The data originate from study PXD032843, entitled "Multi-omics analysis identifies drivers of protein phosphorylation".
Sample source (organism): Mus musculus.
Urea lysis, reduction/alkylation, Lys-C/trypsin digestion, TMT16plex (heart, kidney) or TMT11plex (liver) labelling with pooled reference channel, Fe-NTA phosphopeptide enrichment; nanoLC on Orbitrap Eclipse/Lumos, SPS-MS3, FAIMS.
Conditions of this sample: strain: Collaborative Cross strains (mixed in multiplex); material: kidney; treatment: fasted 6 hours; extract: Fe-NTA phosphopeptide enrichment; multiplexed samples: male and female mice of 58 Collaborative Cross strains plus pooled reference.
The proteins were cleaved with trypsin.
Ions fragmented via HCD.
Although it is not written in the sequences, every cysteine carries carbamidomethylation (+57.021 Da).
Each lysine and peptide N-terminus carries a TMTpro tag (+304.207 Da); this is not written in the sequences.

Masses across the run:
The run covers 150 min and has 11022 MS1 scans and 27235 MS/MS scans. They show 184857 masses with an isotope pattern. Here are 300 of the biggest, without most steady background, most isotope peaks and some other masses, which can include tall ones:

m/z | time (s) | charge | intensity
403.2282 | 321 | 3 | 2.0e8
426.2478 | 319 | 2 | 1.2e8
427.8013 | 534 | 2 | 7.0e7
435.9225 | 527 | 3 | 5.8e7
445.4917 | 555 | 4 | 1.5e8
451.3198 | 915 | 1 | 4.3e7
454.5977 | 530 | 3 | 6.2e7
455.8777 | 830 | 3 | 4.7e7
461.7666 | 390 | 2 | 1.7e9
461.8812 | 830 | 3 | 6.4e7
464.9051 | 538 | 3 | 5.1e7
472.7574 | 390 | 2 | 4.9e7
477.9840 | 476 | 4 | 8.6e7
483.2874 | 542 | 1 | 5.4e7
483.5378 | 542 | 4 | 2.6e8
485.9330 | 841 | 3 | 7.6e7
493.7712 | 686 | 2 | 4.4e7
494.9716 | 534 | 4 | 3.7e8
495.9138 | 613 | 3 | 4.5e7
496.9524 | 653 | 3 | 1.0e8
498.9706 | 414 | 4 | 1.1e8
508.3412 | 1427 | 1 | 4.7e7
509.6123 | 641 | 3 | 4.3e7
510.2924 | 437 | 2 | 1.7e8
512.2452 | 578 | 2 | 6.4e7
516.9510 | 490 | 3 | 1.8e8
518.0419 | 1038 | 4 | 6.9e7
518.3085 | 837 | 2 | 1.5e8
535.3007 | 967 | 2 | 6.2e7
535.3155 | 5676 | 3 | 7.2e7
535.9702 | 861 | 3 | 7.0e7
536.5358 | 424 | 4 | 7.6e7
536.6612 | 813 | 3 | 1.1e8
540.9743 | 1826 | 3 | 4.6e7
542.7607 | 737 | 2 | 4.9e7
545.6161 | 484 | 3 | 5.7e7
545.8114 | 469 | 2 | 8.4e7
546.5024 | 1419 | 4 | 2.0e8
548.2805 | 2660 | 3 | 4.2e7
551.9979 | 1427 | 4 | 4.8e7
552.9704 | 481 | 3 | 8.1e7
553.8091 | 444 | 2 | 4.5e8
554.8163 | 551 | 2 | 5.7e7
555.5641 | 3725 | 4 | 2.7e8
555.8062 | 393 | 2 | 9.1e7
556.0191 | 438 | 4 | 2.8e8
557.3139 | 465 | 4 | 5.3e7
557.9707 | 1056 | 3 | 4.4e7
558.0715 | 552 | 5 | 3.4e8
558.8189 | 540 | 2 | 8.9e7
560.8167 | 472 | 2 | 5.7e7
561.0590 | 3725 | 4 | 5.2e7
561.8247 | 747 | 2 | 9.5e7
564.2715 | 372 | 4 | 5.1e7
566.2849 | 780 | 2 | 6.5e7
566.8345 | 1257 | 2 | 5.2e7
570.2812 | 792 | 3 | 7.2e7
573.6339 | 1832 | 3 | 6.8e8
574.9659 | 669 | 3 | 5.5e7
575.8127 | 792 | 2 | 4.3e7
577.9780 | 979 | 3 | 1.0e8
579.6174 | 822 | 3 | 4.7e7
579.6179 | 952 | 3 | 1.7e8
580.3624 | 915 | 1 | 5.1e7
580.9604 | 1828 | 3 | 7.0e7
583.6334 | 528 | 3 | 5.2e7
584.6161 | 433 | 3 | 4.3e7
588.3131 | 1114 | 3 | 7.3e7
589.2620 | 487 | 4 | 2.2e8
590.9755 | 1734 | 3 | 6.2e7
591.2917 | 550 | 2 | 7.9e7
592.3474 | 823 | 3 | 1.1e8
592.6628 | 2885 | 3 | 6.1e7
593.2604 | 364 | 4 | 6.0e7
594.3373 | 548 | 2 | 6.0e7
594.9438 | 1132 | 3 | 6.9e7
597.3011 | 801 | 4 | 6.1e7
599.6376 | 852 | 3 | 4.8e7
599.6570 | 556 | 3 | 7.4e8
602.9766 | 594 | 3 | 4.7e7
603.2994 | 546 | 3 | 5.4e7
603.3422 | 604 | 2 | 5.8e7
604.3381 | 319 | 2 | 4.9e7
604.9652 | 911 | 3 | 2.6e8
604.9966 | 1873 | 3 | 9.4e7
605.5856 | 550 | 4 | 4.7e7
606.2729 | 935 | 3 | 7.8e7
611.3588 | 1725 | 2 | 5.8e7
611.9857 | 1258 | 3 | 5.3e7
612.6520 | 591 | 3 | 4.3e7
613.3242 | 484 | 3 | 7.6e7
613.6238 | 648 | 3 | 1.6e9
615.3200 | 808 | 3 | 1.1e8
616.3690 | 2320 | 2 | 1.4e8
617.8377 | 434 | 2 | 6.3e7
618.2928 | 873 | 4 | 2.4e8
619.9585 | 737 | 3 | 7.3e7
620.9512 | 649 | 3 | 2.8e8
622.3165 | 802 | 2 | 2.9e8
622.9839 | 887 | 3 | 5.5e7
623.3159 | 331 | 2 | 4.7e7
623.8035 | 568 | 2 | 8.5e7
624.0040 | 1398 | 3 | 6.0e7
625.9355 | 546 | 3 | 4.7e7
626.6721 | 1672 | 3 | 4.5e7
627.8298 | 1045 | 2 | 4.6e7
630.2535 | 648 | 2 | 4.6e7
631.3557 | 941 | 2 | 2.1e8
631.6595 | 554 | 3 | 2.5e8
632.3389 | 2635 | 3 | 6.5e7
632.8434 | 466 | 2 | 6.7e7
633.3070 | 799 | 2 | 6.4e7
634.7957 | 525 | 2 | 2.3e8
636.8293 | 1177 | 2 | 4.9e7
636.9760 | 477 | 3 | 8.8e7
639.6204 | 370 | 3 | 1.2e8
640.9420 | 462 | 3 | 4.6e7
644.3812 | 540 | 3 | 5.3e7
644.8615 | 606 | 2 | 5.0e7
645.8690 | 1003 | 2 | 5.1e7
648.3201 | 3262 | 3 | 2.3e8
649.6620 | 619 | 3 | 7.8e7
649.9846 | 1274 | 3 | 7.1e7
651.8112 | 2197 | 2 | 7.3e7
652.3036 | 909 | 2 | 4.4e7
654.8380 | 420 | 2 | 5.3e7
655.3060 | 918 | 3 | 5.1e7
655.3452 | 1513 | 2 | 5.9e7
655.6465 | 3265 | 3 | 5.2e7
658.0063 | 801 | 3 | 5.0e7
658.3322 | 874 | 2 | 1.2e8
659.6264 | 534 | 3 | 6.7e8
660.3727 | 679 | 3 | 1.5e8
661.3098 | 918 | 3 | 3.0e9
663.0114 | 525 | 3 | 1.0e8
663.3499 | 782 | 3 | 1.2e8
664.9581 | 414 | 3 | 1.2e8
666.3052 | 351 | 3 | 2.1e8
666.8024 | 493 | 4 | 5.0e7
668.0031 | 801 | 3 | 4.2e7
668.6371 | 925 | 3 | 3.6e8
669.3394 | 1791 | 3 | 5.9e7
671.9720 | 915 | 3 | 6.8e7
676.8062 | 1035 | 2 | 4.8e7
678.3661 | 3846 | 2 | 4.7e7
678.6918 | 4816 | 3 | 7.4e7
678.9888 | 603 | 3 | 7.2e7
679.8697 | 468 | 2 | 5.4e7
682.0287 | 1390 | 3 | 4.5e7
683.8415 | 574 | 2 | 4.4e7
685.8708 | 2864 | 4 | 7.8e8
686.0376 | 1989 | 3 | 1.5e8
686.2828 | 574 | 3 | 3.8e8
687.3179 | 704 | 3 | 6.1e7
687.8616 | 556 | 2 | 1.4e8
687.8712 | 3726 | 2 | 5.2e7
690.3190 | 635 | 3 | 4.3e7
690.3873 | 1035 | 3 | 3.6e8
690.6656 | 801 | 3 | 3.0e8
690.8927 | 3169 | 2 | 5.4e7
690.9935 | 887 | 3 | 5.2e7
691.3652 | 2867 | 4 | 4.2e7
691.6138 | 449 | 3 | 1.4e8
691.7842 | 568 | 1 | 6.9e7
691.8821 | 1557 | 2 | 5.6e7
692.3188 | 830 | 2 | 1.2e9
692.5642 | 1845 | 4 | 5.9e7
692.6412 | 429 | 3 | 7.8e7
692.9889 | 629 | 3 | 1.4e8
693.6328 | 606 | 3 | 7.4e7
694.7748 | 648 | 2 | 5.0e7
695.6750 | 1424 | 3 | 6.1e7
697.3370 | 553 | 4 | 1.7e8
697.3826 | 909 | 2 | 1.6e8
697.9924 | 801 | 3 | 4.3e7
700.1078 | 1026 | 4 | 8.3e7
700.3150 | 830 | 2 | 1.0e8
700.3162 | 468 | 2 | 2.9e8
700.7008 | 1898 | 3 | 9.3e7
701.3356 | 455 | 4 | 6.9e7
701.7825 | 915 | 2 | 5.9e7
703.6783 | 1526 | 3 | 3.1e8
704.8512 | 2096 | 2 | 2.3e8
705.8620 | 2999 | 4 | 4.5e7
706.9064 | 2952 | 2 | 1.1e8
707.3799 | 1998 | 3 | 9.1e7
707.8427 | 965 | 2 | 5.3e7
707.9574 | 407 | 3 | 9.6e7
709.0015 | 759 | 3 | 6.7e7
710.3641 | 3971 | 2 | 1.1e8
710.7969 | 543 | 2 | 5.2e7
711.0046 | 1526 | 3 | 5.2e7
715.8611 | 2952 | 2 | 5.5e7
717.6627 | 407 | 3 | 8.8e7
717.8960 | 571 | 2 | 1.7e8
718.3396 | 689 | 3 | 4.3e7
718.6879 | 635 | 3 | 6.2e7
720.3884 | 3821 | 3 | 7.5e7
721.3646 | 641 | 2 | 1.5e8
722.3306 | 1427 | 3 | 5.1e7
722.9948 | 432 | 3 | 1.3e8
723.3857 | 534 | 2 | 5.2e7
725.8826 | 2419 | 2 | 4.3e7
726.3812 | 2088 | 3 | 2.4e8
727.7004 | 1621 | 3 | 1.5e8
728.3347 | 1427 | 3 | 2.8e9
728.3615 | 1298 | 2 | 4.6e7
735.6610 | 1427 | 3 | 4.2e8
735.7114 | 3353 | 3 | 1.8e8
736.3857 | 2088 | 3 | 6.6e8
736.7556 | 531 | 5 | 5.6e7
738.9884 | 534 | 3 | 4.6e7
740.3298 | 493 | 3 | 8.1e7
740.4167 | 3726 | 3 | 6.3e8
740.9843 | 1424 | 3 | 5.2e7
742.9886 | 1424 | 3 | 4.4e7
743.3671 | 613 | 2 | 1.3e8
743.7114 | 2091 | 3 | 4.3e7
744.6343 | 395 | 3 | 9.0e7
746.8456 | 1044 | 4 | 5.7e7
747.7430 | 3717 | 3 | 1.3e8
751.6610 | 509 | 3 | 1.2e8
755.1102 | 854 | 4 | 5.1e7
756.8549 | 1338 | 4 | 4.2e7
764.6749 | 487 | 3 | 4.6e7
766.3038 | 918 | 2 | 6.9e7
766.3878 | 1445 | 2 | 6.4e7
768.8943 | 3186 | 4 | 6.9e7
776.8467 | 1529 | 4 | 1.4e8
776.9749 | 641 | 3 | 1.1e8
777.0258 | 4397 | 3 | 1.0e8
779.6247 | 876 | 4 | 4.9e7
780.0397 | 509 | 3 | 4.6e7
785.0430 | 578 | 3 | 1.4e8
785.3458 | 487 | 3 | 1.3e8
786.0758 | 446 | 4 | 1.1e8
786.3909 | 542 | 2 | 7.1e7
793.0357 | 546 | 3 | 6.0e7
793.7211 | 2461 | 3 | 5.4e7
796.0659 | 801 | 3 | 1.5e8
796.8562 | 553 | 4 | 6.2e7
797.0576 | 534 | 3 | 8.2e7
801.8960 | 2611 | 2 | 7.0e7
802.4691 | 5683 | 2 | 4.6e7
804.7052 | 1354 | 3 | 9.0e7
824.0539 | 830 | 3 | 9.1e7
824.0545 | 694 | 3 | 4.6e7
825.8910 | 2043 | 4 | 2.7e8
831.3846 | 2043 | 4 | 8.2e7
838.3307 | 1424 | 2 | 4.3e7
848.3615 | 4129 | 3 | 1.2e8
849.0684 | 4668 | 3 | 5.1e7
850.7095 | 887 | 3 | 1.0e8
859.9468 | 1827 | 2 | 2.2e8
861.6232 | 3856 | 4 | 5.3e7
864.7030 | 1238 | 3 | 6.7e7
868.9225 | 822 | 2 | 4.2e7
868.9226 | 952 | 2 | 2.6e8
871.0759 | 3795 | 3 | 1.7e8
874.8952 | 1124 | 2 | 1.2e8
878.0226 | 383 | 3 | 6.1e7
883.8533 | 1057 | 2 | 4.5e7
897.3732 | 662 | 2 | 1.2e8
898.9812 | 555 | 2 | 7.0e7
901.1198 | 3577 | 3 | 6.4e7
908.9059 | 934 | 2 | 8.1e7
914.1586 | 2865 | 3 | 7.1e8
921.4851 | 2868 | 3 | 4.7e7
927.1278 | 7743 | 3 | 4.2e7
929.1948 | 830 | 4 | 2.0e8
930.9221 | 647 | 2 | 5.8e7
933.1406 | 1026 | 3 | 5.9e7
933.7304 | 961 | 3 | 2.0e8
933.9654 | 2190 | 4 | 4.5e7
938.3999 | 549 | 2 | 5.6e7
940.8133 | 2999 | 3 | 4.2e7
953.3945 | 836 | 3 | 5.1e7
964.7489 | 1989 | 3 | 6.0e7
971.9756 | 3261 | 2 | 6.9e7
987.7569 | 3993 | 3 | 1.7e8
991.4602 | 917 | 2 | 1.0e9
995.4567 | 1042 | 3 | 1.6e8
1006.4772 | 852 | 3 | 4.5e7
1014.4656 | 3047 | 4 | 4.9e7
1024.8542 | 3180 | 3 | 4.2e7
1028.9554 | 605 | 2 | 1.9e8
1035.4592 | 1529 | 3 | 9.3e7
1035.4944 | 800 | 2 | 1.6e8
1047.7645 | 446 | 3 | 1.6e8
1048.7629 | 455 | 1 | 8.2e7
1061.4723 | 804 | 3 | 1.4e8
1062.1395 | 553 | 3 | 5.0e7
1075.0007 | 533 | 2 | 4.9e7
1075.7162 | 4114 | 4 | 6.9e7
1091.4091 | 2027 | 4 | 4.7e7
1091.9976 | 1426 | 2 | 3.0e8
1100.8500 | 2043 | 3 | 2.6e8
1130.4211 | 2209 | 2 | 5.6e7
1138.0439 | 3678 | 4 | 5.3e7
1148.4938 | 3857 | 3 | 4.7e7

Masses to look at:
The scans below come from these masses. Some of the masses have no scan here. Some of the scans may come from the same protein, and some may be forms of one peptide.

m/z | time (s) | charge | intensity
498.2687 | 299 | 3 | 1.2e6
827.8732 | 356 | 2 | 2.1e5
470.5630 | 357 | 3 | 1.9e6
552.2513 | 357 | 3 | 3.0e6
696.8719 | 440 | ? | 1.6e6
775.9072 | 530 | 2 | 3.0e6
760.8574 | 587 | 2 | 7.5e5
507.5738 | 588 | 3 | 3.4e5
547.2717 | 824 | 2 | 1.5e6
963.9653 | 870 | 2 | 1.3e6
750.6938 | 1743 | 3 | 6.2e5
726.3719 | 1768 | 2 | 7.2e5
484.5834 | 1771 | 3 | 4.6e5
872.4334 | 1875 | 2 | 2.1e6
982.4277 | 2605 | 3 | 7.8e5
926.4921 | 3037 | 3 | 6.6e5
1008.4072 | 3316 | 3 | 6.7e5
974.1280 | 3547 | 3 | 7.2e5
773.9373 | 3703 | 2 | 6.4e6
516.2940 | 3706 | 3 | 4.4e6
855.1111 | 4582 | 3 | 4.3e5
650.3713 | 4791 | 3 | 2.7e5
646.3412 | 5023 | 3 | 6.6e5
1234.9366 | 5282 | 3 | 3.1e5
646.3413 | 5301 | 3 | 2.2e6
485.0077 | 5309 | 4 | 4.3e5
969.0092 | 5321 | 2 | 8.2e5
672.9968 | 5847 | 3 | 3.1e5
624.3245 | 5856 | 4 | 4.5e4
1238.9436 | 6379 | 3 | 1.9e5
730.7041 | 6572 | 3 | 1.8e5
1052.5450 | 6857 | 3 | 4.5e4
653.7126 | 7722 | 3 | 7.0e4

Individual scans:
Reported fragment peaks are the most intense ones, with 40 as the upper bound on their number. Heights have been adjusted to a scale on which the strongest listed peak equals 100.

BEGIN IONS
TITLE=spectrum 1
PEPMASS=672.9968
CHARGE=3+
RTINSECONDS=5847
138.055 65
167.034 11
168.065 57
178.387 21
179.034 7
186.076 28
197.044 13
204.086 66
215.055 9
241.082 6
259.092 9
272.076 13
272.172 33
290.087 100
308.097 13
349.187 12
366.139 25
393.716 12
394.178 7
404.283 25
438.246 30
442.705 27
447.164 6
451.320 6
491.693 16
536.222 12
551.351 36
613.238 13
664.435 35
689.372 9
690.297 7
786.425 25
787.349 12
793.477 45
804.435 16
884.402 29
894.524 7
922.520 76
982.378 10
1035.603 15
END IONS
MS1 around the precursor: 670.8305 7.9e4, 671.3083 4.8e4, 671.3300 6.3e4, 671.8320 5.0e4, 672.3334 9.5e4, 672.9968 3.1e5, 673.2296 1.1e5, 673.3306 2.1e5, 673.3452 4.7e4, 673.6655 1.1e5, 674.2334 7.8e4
Assigned peaks:
mz,ion
241.082,EE-H2O internal
259.092,EE internal
272.172,y2
394.178,y7-H3PO4^2
404.283,b1
438.246,y4-H3PO4
442.705,y8-H3PO4^2
447.164,PPAT(ph) internal
491.693,y8^2
536.222,y4
551.351,b2
664.435,b3
690.297,y6-H3PO4
787.349,y7-H3PO4
793.477,b4
884.402,y8-H3PO4
894.524,a5
922.520,b5
982.378,y8
1035.603,b6
ID: VFLEELPPAT(ph)PS(ph)PR 0.99
Protein: Sodium-dependent phosphate transport protein 2A (Slc34a1, Q60825)

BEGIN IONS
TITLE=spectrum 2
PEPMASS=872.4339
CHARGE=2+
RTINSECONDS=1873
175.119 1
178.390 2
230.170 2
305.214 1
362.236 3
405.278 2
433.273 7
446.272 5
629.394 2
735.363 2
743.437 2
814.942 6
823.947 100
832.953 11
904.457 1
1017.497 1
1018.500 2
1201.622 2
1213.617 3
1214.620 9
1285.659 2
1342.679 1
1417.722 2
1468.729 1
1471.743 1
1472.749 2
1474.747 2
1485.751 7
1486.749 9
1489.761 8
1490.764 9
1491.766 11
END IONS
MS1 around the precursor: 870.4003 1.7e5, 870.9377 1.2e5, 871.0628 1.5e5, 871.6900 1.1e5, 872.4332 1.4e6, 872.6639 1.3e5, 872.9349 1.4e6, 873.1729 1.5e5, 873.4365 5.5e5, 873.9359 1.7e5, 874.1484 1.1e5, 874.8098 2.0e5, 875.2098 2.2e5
Assigned peaks:
mz,ion
175.119,y1
305.214,cleaved tag
362.236,b1
405.278,a2
433.273,b2
446.272,y4
629.394,b4
735.363,y7
743.437,b5
1017.497,y10-H3PO4
1213.617,y12-H3PO4
ID: GAPVNVS(ph)SSDLTGR 0.80
Protein: Casein kinase I isoform delta (Csnk1d, Q9DC28), if the peptide is right

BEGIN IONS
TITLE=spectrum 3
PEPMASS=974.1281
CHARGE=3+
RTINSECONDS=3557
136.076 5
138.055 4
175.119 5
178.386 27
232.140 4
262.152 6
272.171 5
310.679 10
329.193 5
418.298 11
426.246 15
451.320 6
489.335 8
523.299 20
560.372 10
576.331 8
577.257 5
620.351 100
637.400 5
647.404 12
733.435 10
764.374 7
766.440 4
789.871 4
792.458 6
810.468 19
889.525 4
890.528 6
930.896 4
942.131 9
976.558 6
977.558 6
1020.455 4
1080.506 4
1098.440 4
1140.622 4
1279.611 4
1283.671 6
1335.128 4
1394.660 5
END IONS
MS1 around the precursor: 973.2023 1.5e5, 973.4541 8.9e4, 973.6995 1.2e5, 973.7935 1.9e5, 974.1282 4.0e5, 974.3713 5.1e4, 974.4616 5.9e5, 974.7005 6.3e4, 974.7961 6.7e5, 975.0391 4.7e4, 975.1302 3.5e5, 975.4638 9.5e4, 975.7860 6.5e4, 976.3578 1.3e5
Assigned peaks:
mz,ion
136.076,imm(Y)
175.119,y1
232.140,y2
262.152,y5^2
310.679,y6^2
329.193,y3
418.298,b1
426.246,y4
489.335,b2
523.299,y5
560.372,b3
620.351,y6
647.404,b4
733.435,y7
792.458,b5-H2O
810.468,b5
889.525,y9
976.558,y10
977.558,y10 iso1
1283.671,y13
ID: LAASYSS(ph)DSENQGSYSGVIPPPPGR 0.40; alternatively LAASYSSDS(ph)ENQGSYSGVIPPPPGR 0.30; alternatively LAASYS(ph)SDSENQGSYSGVIPPPPGR 0.30
The peaks do not settle the modification site.
Protein: RalBP1-associated Eps domain-containing protein 1 (Reps1, O54916)

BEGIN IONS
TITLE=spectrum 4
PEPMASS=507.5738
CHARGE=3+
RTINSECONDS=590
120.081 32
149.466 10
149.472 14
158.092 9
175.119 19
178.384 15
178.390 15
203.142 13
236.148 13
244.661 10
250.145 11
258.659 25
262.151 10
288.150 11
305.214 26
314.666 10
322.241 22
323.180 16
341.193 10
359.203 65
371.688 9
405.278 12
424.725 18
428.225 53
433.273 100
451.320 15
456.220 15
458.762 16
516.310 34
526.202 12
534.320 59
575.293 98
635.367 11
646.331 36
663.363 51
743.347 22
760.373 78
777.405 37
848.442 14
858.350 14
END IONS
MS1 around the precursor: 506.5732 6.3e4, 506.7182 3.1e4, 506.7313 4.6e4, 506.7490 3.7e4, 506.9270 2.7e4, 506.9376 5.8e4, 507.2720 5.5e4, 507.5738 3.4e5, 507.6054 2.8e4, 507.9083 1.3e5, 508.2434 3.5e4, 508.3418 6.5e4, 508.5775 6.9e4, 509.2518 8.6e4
Assigned peaks:
mz,ion
120.081,imm(F)
158.092,y1-NH3
175.119,y1
262.151,y2
288.150,y5-H3PO4^2
305.214,cleaved tag
341.193,y3-H2O
359.203,y3
405.278,a1
428.225,y4-H3PO4
433.273,b1
516.310,b2-H2O
526.202,y4
534.320,b2
575.293,y5-H3PO4
635.367,a3
646.331,b3-NH3
663.363,b3
760.373,b4-NH3
777.405,b4
848.442,b5
858.350,y7
ID: QTENAFS(ph)PSR 0.98
Protein: Caldesmon 1 (Cald1, E9QA16)

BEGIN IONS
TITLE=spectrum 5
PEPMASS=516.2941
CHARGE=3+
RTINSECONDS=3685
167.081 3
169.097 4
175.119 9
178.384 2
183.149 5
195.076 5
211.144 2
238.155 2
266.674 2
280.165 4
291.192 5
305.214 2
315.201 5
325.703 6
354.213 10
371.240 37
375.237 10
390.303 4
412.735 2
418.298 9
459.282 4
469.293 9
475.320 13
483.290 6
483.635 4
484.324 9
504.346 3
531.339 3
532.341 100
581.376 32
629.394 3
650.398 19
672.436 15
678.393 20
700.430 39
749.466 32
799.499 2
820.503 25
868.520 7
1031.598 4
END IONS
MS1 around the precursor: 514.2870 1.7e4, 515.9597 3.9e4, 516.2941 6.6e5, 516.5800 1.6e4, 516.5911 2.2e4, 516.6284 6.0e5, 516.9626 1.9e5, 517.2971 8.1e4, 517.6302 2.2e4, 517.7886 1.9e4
Assigned peaks:
mz,ion
169.097,PA internal
175.119,y1
183.149,PL-CO internal
211.144,PL internal
291.192,y5^2
305.214,cleaved tag
325.703,y6-H3PO4^2
354.213,y3-NH3
371.240,y3
375.237,y7-H3PO4^2
390.303,a1
418.298,b1
459.282,y9-H3PO4^2
475.320,b2
483.635,parent-H3PO4^3
484.324,y4
504.346,a3
532.341,b3
581.376,y5
629.394,b4
650.398,y6-H3PO4
672.436,a5
700.430,b5
749.466,y7-H3PO4
799.499,b6
820.503,y8-H3PO4
868.520,b7-H3PO4
1031.598,y11-H3PO4
ID: LGGPAVS(ph)PLPVR 0.99
Protein: Sodium-dependent phosphate transport protein 2A (Slc34a1, Q60825)

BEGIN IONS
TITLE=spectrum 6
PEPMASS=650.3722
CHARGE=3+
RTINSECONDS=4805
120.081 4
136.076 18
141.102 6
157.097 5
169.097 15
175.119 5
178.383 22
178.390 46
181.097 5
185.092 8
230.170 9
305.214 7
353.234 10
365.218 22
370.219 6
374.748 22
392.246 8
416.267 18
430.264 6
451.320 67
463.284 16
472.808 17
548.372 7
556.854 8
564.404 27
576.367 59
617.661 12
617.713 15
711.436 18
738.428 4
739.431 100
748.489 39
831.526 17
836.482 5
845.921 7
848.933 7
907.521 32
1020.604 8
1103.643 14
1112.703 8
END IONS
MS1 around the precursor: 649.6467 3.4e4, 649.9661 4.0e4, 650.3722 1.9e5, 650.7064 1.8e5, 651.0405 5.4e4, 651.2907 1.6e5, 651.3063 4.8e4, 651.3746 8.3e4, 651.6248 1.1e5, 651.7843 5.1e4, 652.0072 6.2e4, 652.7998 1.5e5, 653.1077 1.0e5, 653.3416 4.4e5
Assigned peaks:
mz,ion
136.076,imm(Y)
141.102,PA-CO internal
157.097,PS-CO internal
169.097,PA internal
185.092,PS internal
305.214,cleaved tag
374.748,y4^2
392.246,b1
416.267,y5-H3PO4^2
451.320,y1
463.284,b2
472.808,y6-H3PO4^2
548.372,a3
556.854,y8-H3PO4^2
564.404,y2
576.367,b3
617.713,parent-H3PO4^3
711.436,a4
739.431,b4
748.489,y4
831.526,y5-H3PO4
836.482,b5
907.521,b6
1020.604,b7
1103.643,b8-H3PO4
1112.703,y8-H3PO4
ID: SALYPALT(ph)PSIK 0.99
Protein: Gag-Pol polyprotein (gag-pro-pol, G4V4Z1)

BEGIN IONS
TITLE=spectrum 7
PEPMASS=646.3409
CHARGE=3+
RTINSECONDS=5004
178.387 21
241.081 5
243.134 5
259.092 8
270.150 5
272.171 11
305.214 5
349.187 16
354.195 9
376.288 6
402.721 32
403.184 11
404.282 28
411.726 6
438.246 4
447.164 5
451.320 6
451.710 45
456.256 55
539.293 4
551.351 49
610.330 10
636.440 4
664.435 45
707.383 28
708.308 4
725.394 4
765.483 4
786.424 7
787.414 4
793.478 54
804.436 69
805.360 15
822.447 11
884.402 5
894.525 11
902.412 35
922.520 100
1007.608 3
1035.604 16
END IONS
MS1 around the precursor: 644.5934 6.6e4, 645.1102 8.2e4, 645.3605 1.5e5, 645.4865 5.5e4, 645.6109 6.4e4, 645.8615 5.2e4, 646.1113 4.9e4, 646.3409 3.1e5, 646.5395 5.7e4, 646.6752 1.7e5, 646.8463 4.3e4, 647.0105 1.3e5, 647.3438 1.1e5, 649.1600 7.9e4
Relative to scan 1, the neutral mass is about 79.97 Da lighter. The peaks in common include scan 1's b1, b2, b3, b4, b5, b6 and y2. Moved by the same mass, divided by the ion's charge: scan 1's y4 to 456.256, y8 to 902.412, y8^2 to 451.710.
Assigned peaks:
mz,ion
241.081,EE-H2O internal
243.134,LE internal
259.092,EE internal
270.150,y5-H3PO4^2
272.171,y2
305.214,cleaved tag
354.195,y7-H3PO4^2
376.288,a1
402.721,y8-H3PO4^2
403.184,y7^2
404.282,b1
438.246,y4-H2O
447.164,PPAT(ph) internal
451.710,y8^2
456.256,y4
539.293,y5-H3PO4
551.351,b2
610.330,y6-H3PO4
636.440,a3
664.435,b3
707.383,y7-H3PO4
708.308,y6
765.483,a4
793.478,b4
804.436,y8-H3PO4
805.360,y7
884.402,y8-H2O
894.525,a5
902.412,y8
922.520,b5
1007.608,a6
1035.604,b6
ID: VFLEELPPAT(ph)PSPR 0.95
Protein: Sodium-dependent phosphate transport protein 2A (Slc34a1, Q60825)

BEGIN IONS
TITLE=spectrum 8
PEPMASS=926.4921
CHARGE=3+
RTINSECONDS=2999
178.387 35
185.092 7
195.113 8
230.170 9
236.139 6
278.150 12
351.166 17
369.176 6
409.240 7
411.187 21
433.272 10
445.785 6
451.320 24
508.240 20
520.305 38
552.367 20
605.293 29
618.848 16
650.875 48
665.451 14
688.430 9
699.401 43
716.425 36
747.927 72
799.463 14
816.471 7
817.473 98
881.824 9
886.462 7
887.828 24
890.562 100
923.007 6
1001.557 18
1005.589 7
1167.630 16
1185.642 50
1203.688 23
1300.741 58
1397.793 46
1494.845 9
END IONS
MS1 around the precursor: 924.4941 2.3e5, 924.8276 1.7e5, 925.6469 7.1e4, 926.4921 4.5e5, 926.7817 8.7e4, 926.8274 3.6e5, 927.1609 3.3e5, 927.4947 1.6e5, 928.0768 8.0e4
Assigned peaks:
mz,ion
185.092,SP internal
195.113,PP internal
411.187,PPTD internal
433.272,b2
445.785,y5^2
451.320,y1
508.240,PPPTD internal
520.305,b3
552.367,y2
605.293,PPPPTD internal
650.875,y9^2
665.451,y3
688.430,a5
699.401,y10^2
716.425,b5
747.927,y11^2
799.463,b6-H2O
817.473,b6
890.562,y5
1001.557,b8
1005.589,y6
1185.642,b10-H3PO4
1203.688,y8
1300.741,y9
1397.793,y10
1494.845,y11
ID: GASPVTPSTT(ph)PPPPTDPQLTK 0.60; alternatively GASPVTPST(ph)TPPPPTDPQLTK 0.30; alternatively GASPVTPS(ph)TTPPPPTDPQLTK 0.10
The peaks do not settle the modification site.
Protein: Centrosomal protein of 170 kDa protein B (Cep170b, Q80U49)

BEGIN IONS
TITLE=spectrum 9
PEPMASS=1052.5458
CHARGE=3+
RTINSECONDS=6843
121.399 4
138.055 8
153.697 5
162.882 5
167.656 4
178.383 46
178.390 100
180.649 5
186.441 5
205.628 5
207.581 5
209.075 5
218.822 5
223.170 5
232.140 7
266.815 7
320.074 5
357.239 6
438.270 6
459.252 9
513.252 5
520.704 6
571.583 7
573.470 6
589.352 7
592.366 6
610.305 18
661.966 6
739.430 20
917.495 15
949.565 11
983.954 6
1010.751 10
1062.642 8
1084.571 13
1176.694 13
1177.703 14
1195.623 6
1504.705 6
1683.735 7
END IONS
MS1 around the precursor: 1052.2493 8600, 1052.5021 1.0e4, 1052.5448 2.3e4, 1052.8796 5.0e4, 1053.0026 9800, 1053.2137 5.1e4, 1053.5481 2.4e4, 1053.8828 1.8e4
Assigned peaks:
mz,ion
232.140,y2
438.270,PILN internal
459.252,y9^2
513.252,y5
592.366,b3
610.305,y6
739.430,b4
917.495,y9
949.565,b6
1062.642,b7
1176.694,b8
1177.703,b8 iso1
ID: SLSFPILNPALSQSSQPS(ph)PPLPGSHGR 0.50; alternatively SLSFPILNPALSQSS(ph)QPSPPLPGSHGR 0.15; alternatively SLSFPILNPALSQS(ph)SQPSPPLPGSHGR 0.15; alternatively SLSFPILNPALS(ph)QSSQPSPPLPGSHGR 0.15
The peaks do not settle the modification site.
Protein: RING finger protein 214 (Rnf214, Q8BFU3)

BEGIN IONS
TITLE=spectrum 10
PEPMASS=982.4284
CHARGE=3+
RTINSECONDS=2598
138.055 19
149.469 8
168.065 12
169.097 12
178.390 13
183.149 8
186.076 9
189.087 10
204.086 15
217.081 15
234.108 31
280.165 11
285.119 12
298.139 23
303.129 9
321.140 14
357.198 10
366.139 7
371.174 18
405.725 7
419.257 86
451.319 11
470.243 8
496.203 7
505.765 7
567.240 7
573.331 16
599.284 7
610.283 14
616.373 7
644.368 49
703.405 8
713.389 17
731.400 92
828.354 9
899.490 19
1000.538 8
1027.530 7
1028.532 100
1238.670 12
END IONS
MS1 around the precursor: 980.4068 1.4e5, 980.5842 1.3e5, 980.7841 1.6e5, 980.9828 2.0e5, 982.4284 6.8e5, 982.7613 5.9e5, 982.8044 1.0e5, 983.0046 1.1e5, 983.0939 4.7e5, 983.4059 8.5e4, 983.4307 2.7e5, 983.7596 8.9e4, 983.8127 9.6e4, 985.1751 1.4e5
Assigned peaks:
mz,ion
169.097,PA internal
189.087,ST internal
217.081,y2-NH3
234.108,y2
298.139,PAE internal
303.129,y3-H2O
321.140,y3
371.174,PLC internal
419.257,b1
470.243,PLCV internal
573.331,b3
599.284,PLCVE internal
616.373,a4
644.368,b4
703.405,a5
713.389,b5-H2O
731.400,b5
899.490,b7
1000.538,a8
1028.532,b8
1238.670,b10
ID: NPGASPAEPLCVENDSSS(ph)LEDASTN 0.30; alternatively NPGASPAEPLCVENDS(ph)SSLEDASTN 0.25; alternatively NPGASPAEPLCVENDSS(ph)SLEDASTN 0.25; alternatively NPGASPAEPLCVENDSSSLEDAS(ph)TN 0.05
The peaks do not settle the modification site.
Protein: Kinesin light chain (Klc1, Q8CD76)

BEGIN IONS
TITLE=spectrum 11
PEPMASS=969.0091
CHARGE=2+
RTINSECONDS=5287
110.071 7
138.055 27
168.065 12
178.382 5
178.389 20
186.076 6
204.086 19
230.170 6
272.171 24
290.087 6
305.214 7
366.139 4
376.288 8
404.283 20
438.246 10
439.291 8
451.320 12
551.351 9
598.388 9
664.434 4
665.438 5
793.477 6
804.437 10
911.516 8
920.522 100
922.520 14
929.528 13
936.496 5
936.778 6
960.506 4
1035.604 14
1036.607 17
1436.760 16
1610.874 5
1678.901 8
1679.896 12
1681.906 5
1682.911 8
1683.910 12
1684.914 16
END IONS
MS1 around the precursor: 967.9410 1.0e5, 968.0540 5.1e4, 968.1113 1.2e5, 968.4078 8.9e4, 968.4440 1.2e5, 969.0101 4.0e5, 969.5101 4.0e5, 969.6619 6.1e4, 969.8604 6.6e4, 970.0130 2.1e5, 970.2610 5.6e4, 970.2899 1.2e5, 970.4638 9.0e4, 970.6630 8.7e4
Same neutral mass as scan 7, in a different charge state, but 5 min later. A modification may sit on another residue here, which would move the fragments between the two sites. The peaks in common include that scan's b1, b2, b3, b4, b5, b6 and y2.
Assigned peaks:
mz,ion
272.171,y2
305.214,cleaved tag
376.288,a1
404.283,b1
438.246,y4-H3PO4
551.351,b2
664.434,b3
793.477,b4
804.437,y8-H3PO4
922.520,b5
1035.604,b6
1036.607,b6 iso1
ID: VFLEELPPATPS(ph)PR 0.95
Protein: Sodium-dependent phosphate transport protein 2A (Slc34a1, Q60825)

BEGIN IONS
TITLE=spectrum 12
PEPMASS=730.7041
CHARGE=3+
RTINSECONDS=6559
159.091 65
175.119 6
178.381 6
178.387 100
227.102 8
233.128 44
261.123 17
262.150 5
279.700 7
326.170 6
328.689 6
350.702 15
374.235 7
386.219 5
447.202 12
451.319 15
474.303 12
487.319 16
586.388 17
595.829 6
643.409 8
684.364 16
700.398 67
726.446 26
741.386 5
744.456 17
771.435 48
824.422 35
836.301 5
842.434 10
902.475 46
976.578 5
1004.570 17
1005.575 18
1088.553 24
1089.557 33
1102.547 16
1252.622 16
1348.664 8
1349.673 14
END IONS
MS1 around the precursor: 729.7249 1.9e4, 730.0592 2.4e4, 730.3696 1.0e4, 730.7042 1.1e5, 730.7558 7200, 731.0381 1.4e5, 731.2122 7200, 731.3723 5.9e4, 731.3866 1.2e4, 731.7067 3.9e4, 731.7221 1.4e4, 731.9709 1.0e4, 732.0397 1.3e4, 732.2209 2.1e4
Assigned peaks:
mz,ion
159.091,imm(W)
175.119,y1
227.102,PE internal
233.128,PY-CO internal
261.123,PY internal
262.150,y2
326.170,PEV internal
350.702,y6^2
386.219,y7^2
447.202,PYW internal
474.303,y4
487.319,b2-H3PO4
586.388,b3-H3PO4
643.409,b4-H3PO4
684.364,b3
700.398,y6
741.386,b4
744.456,b5-H3PO4
771.435,y7
824.422,b5-H2O
842.434,b5
902.475,y8
1004.570,b7-H3PO4
1005.575,b7-H3PO4 iso1
1088.553,y9
1102.547,b7
1348.664,y11
ID: S(ph)LVGTPYWMAPEVISR 0.99
Protein: Serine/threonine-protein kinase PAK 6 (Pak6, Q3ULB5) (or a close relative)

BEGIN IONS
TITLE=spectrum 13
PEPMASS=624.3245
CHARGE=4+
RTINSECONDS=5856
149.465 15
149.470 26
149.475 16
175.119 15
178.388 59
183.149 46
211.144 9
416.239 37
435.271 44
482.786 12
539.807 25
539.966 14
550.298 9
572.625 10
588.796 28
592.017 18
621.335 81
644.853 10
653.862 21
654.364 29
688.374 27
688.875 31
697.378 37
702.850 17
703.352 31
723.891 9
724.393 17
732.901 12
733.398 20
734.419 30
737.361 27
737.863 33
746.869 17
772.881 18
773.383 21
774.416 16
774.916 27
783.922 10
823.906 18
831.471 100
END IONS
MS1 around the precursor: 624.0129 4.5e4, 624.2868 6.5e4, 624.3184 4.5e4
Assigned peaks:
mz,ion
175.119,y1
183.149,PI-CO internal
211.144,PI internal
416.239,y7^2
435.271,y3
482.786,b6-H3PO4^2
539.807,b7-H3PO4^2
550.298,y4
588.796,b7^2
621.335,y5
653.862,b9-H3PO4^2
654.364,b9-H3PO4^2 iso1
697.378,b10-H3PO4^2
702.850,b9^2
732.901,b11-H3PO4^2
733.398,b11-H3PO4^2 iso1
734.419,y6
737.361,b10-H2O^2
737.863,b10-H2O^2 iso1
772.881,b11-H2O^2
773.383,b11-H2O^2 iso1
831.471,y7
ID: HRPSS(ph)LNLDSATPIADLFR 0.50; alternatively HRPS(ph)SLNLDSATPIADLFR 0.45
The peaks do not settle the modification site.
Protein: Rho GTPase-activating protein 31 (Arhgap31, A6X8Z5)

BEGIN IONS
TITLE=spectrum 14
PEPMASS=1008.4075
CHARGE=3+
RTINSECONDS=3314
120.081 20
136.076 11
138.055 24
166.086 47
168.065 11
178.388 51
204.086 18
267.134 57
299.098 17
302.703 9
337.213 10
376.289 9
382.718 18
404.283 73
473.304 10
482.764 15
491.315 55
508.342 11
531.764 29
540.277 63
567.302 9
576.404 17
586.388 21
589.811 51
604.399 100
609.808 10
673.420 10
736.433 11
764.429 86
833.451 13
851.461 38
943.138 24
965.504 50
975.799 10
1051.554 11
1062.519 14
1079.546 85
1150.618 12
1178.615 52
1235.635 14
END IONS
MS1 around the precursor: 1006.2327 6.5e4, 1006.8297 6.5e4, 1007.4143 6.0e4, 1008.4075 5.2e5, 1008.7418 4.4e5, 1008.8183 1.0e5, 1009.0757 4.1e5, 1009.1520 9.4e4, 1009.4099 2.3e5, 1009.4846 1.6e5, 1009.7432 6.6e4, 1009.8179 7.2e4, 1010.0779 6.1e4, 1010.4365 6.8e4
Assigned peaks:
mz,ion
120.081,imm(F)
136.076,imm(Y)
166.086,y1
267.134,y2
376.289,a1
404.283,b1
473.304,b2-H2O
491.315,b2
576.404,a3
586.388,b3-H2O
604.399,b3
736.433,a4
764.429,b4
833.451,b5-H2O
851.461,b5
965.504,b6
1051.554,a7
1062.519,b7-NH3
1079.546,b7
1150.618,a8
1178.615,b8
1235.635,b9
ID: VSLCSNNVGSEDGYNENDS(ph)DSETF 0.35; alternatively VSLCSNNVGSEDGYNENDSDS(ph)ETF 0.30; alternatively VSLCSNNVGS(ph)EDGYNENDSDSETF 0.20
The peaks do not settle the modification site.
Protein: Ankyrin repeat domain 44 (Ankrd44, J3QNJ4)

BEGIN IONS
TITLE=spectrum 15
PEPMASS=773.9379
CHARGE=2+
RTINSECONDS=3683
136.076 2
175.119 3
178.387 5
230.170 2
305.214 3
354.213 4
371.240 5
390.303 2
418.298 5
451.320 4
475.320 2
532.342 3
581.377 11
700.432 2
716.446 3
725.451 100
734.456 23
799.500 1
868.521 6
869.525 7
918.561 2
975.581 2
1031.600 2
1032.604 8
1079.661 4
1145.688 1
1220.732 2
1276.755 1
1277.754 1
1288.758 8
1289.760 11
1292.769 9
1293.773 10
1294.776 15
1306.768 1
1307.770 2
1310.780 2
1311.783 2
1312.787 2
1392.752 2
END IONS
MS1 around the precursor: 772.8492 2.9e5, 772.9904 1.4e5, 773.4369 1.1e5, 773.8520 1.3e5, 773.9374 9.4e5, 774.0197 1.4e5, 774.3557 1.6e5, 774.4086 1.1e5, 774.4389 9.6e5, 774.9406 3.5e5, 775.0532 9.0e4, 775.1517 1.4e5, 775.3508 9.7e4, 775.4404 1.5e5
Same neutral mass as scan 5, at another charge and at about the same time. Shared peaks include that scan's b1, b2, b3, b5, b6, y1, y3 and y5.
Assigned peaks:
mz,ion
175.119,y1
305.214,cleaved tag
354.213,y3-NH3
371.240,y3
390.303,a1
418.298,b1
475.320,b2
532.342,b3
581.377,y5
700.432,b5
799.500,b6
868.521,b7-H3PO4
1031.600,y11-H3PO4
ID: LGGPAVS(ph)PLPVR 0.99
Protein: Sodium-dependent phosphate transport protein 2A (Slc34a1, Q60825)

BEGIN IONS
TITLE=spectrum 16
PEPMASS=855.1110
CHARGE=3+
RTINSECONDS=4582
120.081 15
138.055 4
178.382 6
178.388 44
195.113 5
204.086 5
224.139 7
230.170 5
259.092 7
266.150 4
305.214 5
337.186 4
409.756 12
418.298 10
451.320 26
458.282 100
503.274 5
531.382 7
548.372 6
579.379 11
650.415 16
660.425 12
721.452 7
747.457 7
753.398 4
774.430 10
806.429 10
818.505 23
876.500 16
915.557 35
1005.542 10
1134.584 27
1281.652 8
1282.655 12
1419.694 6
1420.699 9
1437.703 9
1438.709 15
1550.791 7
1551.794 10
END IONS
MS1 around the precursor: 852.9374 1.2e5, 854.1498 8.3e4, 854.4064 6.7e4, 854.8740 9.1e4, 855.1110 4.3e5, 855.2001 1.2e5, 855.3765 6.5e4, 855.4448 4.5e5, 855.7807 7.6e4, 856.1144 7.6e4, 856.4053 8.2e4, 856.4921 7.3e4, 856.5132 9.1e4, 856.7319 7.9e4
Assigned peaks:
mz,ion
120.081,imm(F)
195.113,PP internal
259.092,EE internal
266.150,PPA internal
305.214,cleaved tag
337.186,PPAA internal
409.756,y5^2
418.298,b1
451.320,y1
458.282,y6^2
531.382,b2
579.379,y2
650.415,y3
660.425,b3
721.452,y4
747.457,b4
818.505,y5
876.500,b5
915.557,y6
1005.542,b6
1134.584,b7
1281.652,b8
1437.703,b10-H3PO4
1438.709,b10-H3PO4 iso1
1550.791,b11-H3PO4
1551.794,b11-H3PO4 iso1
ID: IIESEEEFSS(ph)LPPAAQK 0.55; alternatively IIESEEEFS(ph)SLPPAAQK 0.40
The peaks do not settle the modification site.
Protein: Rho GTPase-activating protein 31 (Arhgap31, A6X8Z5)

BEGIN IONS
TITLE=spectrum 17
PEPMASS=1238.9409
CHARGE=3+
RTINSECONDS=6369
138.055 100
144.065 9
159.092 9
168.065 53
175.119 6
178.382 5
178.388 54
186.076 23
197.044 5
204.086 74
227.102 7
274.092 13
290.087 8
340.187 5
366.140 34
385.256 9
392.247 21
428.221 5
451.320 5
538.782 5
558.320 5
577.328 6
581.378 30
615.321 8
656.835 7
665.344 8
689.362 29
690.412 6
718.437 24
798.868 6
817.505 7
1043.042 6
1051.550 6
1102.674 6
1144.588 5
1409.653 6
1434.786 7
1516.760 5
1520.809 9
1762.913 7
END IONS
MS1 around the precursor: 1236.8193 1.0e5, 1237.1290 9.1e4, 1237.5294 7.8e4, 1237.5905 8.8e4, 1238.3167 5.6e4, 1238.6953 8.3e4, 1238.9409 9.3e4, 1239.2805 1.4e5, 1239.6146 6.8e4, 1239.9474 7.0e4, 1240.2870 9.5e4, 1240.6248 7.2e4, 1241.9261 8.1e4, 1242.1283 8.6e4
Assigned peaks:
mz,ion
159.092,imm(W)
175.119,y1
340.187,PEL internal
385.256,y3
392.247,b1
558.320,b3-H3PO4
581.378,y5
689.362,b4-H3PO4
718.437,y6
817.505,y7
1043.042,y19-NH3^2
1051.550,y19^2
1102.674,y10
1144.588,y20^2
1409.653,b10-H2O
1520.809,y14
1762.913,y16
ID: SPS(ph)MPSLNQTWPELNQSSEDTAIVHPVPIR 0.70; alternatively SPSMPS(ph)LNQTWPELNQSSEDTAIVHPVPIR 0.15
The peaks do not settle the modification site.
Protein: a variant or close relative of RalBP1-associated Eps domain-containing protein 1 (Reps1, O54916)

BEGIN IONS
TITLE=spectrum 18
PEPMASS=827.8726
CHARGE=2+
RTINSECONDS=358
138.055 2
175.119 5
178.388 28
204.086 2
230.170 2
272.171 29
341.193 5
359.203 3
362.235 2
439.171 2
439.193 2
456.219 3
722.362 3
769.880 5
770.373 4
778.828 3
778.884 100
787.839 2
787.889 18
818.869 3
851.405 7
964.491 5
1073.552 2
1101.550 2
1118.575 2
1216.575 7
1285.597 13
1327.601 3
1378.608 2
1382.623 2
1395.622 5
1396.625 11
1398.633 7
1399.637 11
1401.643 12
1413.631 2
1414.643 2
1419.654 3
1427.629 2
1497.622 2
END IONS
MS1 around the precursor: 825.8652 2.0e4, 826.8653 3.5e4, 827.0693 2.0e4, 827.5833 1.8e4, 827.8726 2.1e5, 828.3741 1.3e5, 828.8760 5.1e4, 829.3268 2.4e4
Assigned peaks:
mz,ion
175.119,y1
272.171,y2
341.193,y3-H3PO4
362.235,b1
439.171,y3
456.219,y4-H3PO4
722.362,b5
778.884,parent-H3PO4^2
818.869,parent-H2O^2
851.405,b6
964.491,b7
1073.552,a8
1101.550,b8
1216.575,b9
1285.597,b10-H3PO4
ID: GGSSEELHDS(ph)PR 0.99
Protein: Hepatoma-derived growth factor-related protein 2 (Hdgfl2, Q3UMU9)

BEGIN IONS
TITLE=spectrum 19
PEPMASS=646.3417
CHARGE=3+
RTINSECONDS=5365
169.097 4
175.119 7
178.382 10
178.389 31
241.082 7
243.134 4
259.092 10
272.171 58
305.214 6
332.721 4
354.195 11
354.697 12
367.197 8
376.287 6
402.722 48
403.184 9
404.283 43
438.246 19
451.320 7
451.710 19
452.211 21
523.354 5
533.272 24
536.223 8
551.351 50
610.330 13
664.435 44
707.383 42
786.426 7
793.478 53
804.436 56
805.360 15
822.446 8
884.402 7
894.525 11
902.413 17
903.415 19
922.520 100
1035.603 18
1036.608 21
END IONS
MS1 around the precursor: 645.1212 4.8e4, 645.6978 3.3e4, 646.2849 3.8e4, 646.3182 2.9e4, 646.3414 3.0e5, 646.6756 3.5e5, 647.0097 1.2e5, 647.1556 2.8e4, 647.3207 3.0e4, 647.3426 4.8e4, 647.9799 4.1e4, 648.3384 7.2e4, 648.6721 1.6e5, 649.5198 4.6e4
Same neutral mass as scan 11, at another charge. The peaks in common include that scan's b1, b2, b3, b4, b5, b6 and y2.
Assigned peaks:
mz,ion
169.097,PA internal
175.119,y1
241.082,EE-H2O internal
243.134,LE internal
259.092,EE internal
272.171,y2
305.214,cleaved tag
354.195,y7-H3PO4^2
367.197,PPAT internal
376.287,a1
402.722,y8-H3PO4^2
403.184,y7^2
404.283,b1
438.246,y4-H3PO4
451.710,y8^2
452.211,y8^2 iso1
523.354,a2
536.223,y4
551.351,b2
610.330,y6-H3PO4
664.435,b3
707.383,y7-H3PO4
793.478,b4
804.436,y8-H3PO4
805.360,y7
884.402,y8-H2O
894.525,a5
902.413,y8
903.415,y8 iso1
922.520,b5
1035.603,b6
1036.608,b6 iso1
ID: VFLEELPPATPS(ph)PR 0.98
Protein: Sodium-dependent phosphate transport protein 2A (Slc34a1, Q60825)

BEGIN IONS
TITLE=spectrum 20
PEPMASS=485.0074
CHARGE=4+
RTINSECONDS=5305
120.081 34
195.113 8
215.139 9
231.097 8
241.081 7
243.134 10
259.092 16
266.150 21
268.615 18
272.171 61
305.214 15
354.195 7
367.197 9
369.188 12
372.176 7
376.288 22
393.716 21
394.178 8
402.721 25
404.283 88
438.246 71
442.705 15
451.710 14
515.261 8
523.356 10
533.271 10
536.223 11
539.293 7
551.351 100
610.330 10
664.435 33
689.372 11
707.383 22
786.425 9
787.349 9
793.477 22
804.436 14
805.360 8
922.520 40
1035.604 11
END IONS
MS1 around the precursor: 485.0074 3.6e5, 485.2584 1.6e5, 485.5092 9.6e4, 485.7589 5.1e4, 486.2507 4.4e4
The same neutral mass as scan 7, in a different charge state, but 5 min later. A modification may sit on another residue here, which would move the fragments between the two sites. The peaks in common include scan 7's b2, b3, b4, b5, b6, y2, y7 and y8^2.
Assigned peaks:
mz,ion
120.081,imm(F)
195.113,PP internal
215.139,LE-CO internal
231.097,EE-CO internal
241.081,EE-H2O internal
243.134,LE internal
259.092,EE internal
266.150,PPA internal
268.615,y4^2
272.171,y2
305.214,cleaved tag
354.195,y7-H3PO4^2
367.197,PPAT internal
372.176,LEE internal
376.288,a1
394.178,y7-H2O^2
402.721,y8-H3PO4^2
404.283,b1
438.246,y4-H3PO4
442.705,y8-H2O^2
451.710,y8^2
523.356,a2
536.223,y4
539.293,y5-H3PO4
551.351,b2
610.330,y6-H3PO4
664.435,b3
707.383,y7-H3PO4
787.349,y7-H2O
793.477,b4
804.436,y8-H3PO4
805.360,y7
922.520,b5
1035.604,b6
ID: VFLEELPPATPS(ph)PR 0.99
Protein: Sodium-dependent phosphate transport protein 2A (Slc34a1, Q60825)

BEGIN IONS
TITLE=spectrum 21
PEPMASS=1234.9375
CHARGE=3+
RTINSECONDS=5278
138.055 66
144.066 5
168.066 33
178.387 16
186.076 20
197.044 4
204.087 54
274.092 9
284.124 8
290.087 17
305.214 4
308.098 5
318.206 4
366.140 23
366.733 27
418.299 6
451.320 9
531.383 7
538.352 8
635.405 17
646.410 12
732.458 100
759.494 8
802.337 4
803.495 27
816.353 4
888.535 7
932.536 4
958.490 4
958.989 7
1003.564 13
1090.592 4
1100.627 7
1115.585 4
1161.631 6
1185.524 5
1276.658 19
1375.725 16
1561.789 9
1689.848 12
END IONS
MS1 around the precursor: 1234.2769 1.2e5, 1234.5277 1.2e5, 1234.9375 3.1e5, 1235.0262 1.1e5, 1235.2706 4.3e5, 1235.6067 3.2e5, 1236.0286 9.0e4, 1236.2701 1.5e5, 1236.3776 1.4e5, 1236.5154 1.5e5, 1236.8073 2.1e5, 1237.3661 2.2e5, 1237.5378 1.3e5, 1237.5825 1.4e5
Assigned peaks:
mz,ion
284.124,PGE internal
305.214,cleaved tag
318.206,y3^2
366.733,y4^2
418.299,b1
451.320,y1
531.383,b2
538.352,y2
635.405,y3
646.410,b3
732.458,y4
759.494,b4
803.495,y5
888.535,b5
932.536,y6
958.490,y17-H3PO4^2
958.989,y17-H3PO4^2 iso1
1003.564,b6
1090.592,b7
1100.627,y8
1161.631,b8
1276.658,b9
1375.725,b10
1561.789,b12
1689.848,b13
ID: LIDLEDSADVGEQPGEVGYSGS(ph)PAEAPPSK 0.75; alternatively LIDLEDSADVGEQPGEVGYS(ph)GSPAEAPPSK 0.25
The peaks do not settle the modification site.
Protein: RalBP1-associated Eps domain-containing protein 1 (Reps1, O54916)

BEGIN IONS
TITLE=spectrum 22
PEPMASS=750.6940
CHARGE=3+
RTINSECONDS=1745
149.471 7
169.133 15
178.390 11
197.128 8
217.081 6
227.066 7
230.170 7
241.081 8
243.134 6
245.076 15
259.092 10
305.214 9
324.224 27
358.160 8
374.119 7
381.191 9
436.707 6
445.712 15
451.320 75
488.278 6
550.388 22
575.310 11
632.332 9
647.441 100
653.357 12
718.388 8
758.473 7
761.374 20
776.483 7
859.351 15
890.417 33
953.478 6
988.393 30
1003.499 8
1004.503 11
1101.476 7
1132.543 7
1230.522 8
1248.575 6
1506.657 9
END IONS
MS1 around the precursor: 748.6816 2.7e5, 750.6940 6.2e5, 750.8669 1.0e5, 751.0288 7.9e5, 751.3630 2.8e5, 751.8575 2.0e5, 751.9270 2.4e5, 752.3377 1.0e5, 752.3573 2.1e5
Assigned peaks:
mz,ion
169.133,PV-CO internal
197.128,PV internal
217.081,ED-CO internal
227.066,ED-H2O internal
241.081,EE-H2O internal
243.134,EL internal
245.076,ED internal
259.092,EE internal
305.214,cleaved tag
324.224,y3^2
358.160,LED internal
374.119,EDE internal
451.320,y1
488.278,b3-H3PO4
550.388,y2
632.332,b5-H3PO4
647.441,y3
758.473,y4-H2O
761.374,b6-H3PO4
776.483,y4
859.351,b6
890.417,b7-H3PO4
988.393,b7
1003.499,b8-H3PO4
1101.476,b8
1132.543,b9-H3PO4
1230.522,b9
ID: GGS(ph)SGEELEDEEPVK 0.75; alternatively GGSS(ph)GEELEDEEPVK 0.25
The peaks do not settle the modification site.
Protein: Hepatoma-derived growth factor-related protein 2 (Hdgfl2, Q3UMU9)

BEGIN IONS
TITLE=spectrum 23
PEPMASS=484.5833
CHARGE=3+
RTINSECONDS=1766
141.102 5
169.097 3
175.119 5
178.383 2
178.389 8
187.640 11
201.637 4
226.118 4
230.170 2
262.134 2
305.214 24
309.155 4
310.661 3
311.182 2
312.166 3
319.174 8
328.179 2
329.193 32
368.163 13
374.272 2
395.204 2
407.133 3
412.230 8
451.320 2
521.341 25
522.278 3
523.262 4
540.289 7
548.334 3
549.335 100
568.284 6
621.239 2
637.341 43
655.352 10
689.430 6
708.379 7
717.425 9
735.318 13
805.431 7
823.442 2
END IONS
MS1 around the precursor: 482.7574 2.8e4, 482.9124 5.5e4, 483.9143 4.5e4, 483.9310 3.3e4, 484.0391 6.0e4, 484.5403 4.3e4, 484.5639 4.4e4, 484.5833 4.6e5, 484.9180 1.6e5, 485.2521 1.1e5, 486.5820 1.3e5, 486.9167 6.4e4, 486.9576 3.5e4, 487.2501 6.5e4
Assigned peaks:
mz,ion
141.102,PA-CO internal
169.097,PA internal
175.119,y1
226.118,PQ internal
305.214,cleaved tag
311.182,y3-H2O
312.166,y3-NH3
319.174,y6-H3PO4^2
329.193,y3
368.163,y6^2
374.272,a1
407.133,PQT(ph) internal
412.230,y4-H3PO4
521.341,a2
540.289,y5-H3PO4
549.335,b2
621.239,y5-NH3
637.341,y6-H3PO4
689.430,a4
708.379,y7-H3PO4
717.425,b4
735.318,y6
805.431,y8-H3PO4
ID: PFPAPQT(ph)PGR 0.99
Protein: Disintegrin and metalloproteinase domain-containing protein 17 (Adam17, Q9Z0F8)

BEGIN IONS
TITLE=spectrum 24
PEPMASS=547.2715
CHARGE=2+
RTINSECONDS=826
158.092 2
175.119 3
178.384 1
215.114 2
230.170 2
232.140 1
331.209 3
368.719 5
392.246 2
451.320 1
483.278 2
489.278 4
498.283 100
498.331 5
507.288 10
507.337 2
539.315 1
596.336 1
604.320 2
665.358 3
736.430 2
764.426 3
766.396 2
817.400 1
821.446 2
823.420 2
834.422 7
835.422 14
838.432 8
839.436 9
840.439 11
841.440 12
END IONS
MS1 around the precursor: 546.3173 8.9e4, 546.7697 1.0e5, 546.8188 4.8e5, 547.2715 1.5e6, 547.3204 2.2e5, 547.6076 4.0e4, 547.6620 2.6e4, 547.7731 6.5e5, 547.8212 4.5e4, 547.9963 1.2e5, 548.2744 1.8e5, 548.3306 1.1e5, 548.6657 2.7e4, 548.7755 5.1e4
Assigned peaks:
mz,ion
158.092,y1-NH3
175.119,y1
215.114,y2-NH3
232.140,y2
331.209,y3
392.246,b1
498.283,parent-H3PO4^2
539.315,b2
596.336,b3
604.320,y6-H3PO4
665.358,b4-H3PO4
764.426,b5-H3PO4
821.446,b6-H3PO4
ID: SFGS(ph)VGR 0.99
Protein: Centrosomal protein of 170 kDa protein B (Cep170b, Q80U49)

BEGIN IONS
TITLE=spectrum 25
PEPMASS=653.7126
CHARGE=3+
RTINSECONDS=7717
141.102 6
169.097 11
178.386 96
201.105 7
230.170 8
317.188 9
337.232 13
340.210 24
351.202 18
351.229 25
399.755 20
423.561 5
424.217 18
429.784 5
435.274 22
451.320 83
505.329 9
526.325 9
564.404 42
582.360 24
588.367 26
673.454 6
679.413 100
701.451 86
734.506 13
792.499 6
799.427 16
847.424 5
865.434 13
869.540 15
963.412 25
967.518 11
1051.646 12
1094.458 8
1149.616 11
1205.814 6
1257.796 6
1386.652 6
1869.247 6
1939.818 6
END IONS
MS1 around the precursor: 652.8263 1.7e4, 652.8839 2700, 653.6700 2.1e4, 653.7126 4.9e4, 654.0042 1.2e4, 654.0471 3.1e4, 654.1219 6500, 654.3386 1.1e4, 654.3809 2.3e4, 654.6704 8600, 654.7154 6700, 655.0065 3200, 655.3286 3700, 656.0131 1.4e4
Assigned peaks:
mz,ion
141.102,PA-CO internal
169.097,PA internal
340.210,y3^2
451.320,y1
505.329,b2
582.360,y2
588.367,b3-H3PO4
679.413,y3
701.451,b4-H3PO4
792.499,y4
799.427,b4
869.540,b6-H3PO4
967.518,b6
1149.616,b8-H2O
ID: SLT(ph)LPALSLPMK 0.98
Protein: Rho GTPase-activating protein 31 (Arhgap31, A6X8Z5)

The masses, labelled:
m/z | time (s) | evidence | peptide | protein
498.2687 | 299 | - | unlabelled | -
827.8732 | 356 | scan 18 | GGSSEELHDS(ph)PR | Hdgfl2
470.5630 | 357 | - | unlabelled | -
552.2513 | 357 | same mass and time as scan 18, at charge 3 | GGSSEELHDS(ph)PR | Hdgfl2
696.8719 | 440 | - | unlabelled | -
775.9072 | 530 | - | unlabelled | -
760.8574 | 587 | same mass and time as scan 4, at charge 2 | QTENAFS(ph)PSR | Cald1
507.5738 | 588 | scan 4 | QTENAFS(ph)PSR | Cald1
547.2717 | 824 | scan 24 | SFGS(ph)VGR | Cep170b
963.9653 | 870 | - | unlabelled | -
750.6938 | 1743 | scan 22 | GGS(ph)SGEELEDEEPVK (site uncertain) | Hdgfl2
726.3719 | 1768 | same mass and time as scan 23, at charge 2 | PFPAPQT(ph)PGR | Adam17
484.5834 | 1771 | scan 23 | PFPAPQT(ph)PGR | Adam17
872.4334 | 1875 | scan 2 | GAPVNVS(ph)SSDLTGR (uncertain) | Csnk1d, if the peptide is right
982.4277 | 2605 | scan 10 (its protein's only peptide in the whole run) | NPGASPAEPLCVENDSSS(ph)LEDASTN (site uncertain) | Klc1 (rests on one peptide)
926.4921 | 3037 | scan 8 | GASPVTPSTT(ph)PPPPTDPQLTK (site uncertain) | Cep170b
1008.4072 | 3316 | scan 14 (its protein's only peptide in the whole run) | VSLCSNNVGSEDGYNENDS(ph)DSETF (site uncertain) | Ankrd44 (rests on one peptide)
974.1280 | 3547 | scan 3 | LAASYSS(ph)DSENQGSYSGVIPPPPGR (site uncertain) | Reps1
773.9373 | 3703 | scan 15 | LGGPAVS(ph)PLPVR | Slc34a1
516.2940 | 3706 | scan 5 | LGGPAVS(ph)PLPVR | Slc34a1
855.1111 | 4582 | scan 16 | IIESEEEFSS(ph)LPPAAQK (site uncertain) | Arhgap31
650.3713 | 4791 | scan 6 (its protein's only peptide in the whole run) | SALYPALT(ph)PSIK | gag-pro-pol (rests on one peptide)
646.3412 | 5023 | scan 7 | VFLEELPPAT(ph)PSPR | Slc34a1
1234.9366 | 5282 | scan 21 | LIDLEDSADVGEQPGEVGYSGS(ph)PAEAPPSK (site uncertain) | Reps1
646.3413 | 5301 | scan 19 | VFLEELPPATPS(ph)PR | Slc34a1
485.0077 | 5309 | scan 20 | VFLEELPPATPS(ph)PR | Slc34a1
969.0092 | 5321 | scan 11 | VFLEELPPATPS(ph)PR | Slc34a1
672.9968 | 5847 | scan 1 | VFLEELPPAT(ph)PS(ph)PR | Slc34a1
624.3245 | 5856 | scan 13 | HRPSS(ph)LNLDSATPIADLFR (site uncertain) | Arhgap31
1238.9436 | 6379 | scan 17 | SPS(ph)MPSLNQTWPELNQSSEDTAIVHPVPIR (site uncertain) | a variant or close relative of Reps1
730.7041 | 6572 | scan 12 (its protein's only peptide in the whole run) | S(ph)LVGTPYWMAPEVISR | Pak6 (or a close relative) (rests on one peptide)
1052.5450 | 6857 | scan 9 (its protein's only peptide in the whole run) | SLSFPILNPALSQSSQPS(ph)PPLPGSHGR (site uncertain) | Rnf214 (rests on one peptide)
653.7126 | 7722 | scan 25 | SLT(ph)LPALSLPMK | Arhgap31

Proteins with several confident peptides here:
- Scans 1, 5, 7, 11, 15, 19 and 20: 2 peptides of Sodium-dependent phosphate transport protein 2A (Slc34a1, Q60825). These scans cover residues 8-19 and 612-625 of its 637 residues.
- Scans 3, 17 and 21: 3 peptides of RalBP1-associated Eps domain-containing protein 1 (Reps1, O54916) or of its close relatives.
- Scans 8 and 24: 2 peptides of Centrosomal protein of 170 kDa protein B (Cep170b, Q80U49). These scans cover residues 487-493 and 532-552 of its 1574 residues.
- Scans 13, 16 and 25: 3 peptides of Rho GTPase-activating protein 31 (Arhgap31, A6X8Z5). These scans cover residues 235-246, 649-665 and 1089-1107 of its 1425 residues.
- Scans 18 and 22: 2 peptides of Hepatoma-derived growth factor-related protein 2 (Hdgfl2, Q3UMU9). These scans cover residues 364-378 and 626-637 of its 669 residues.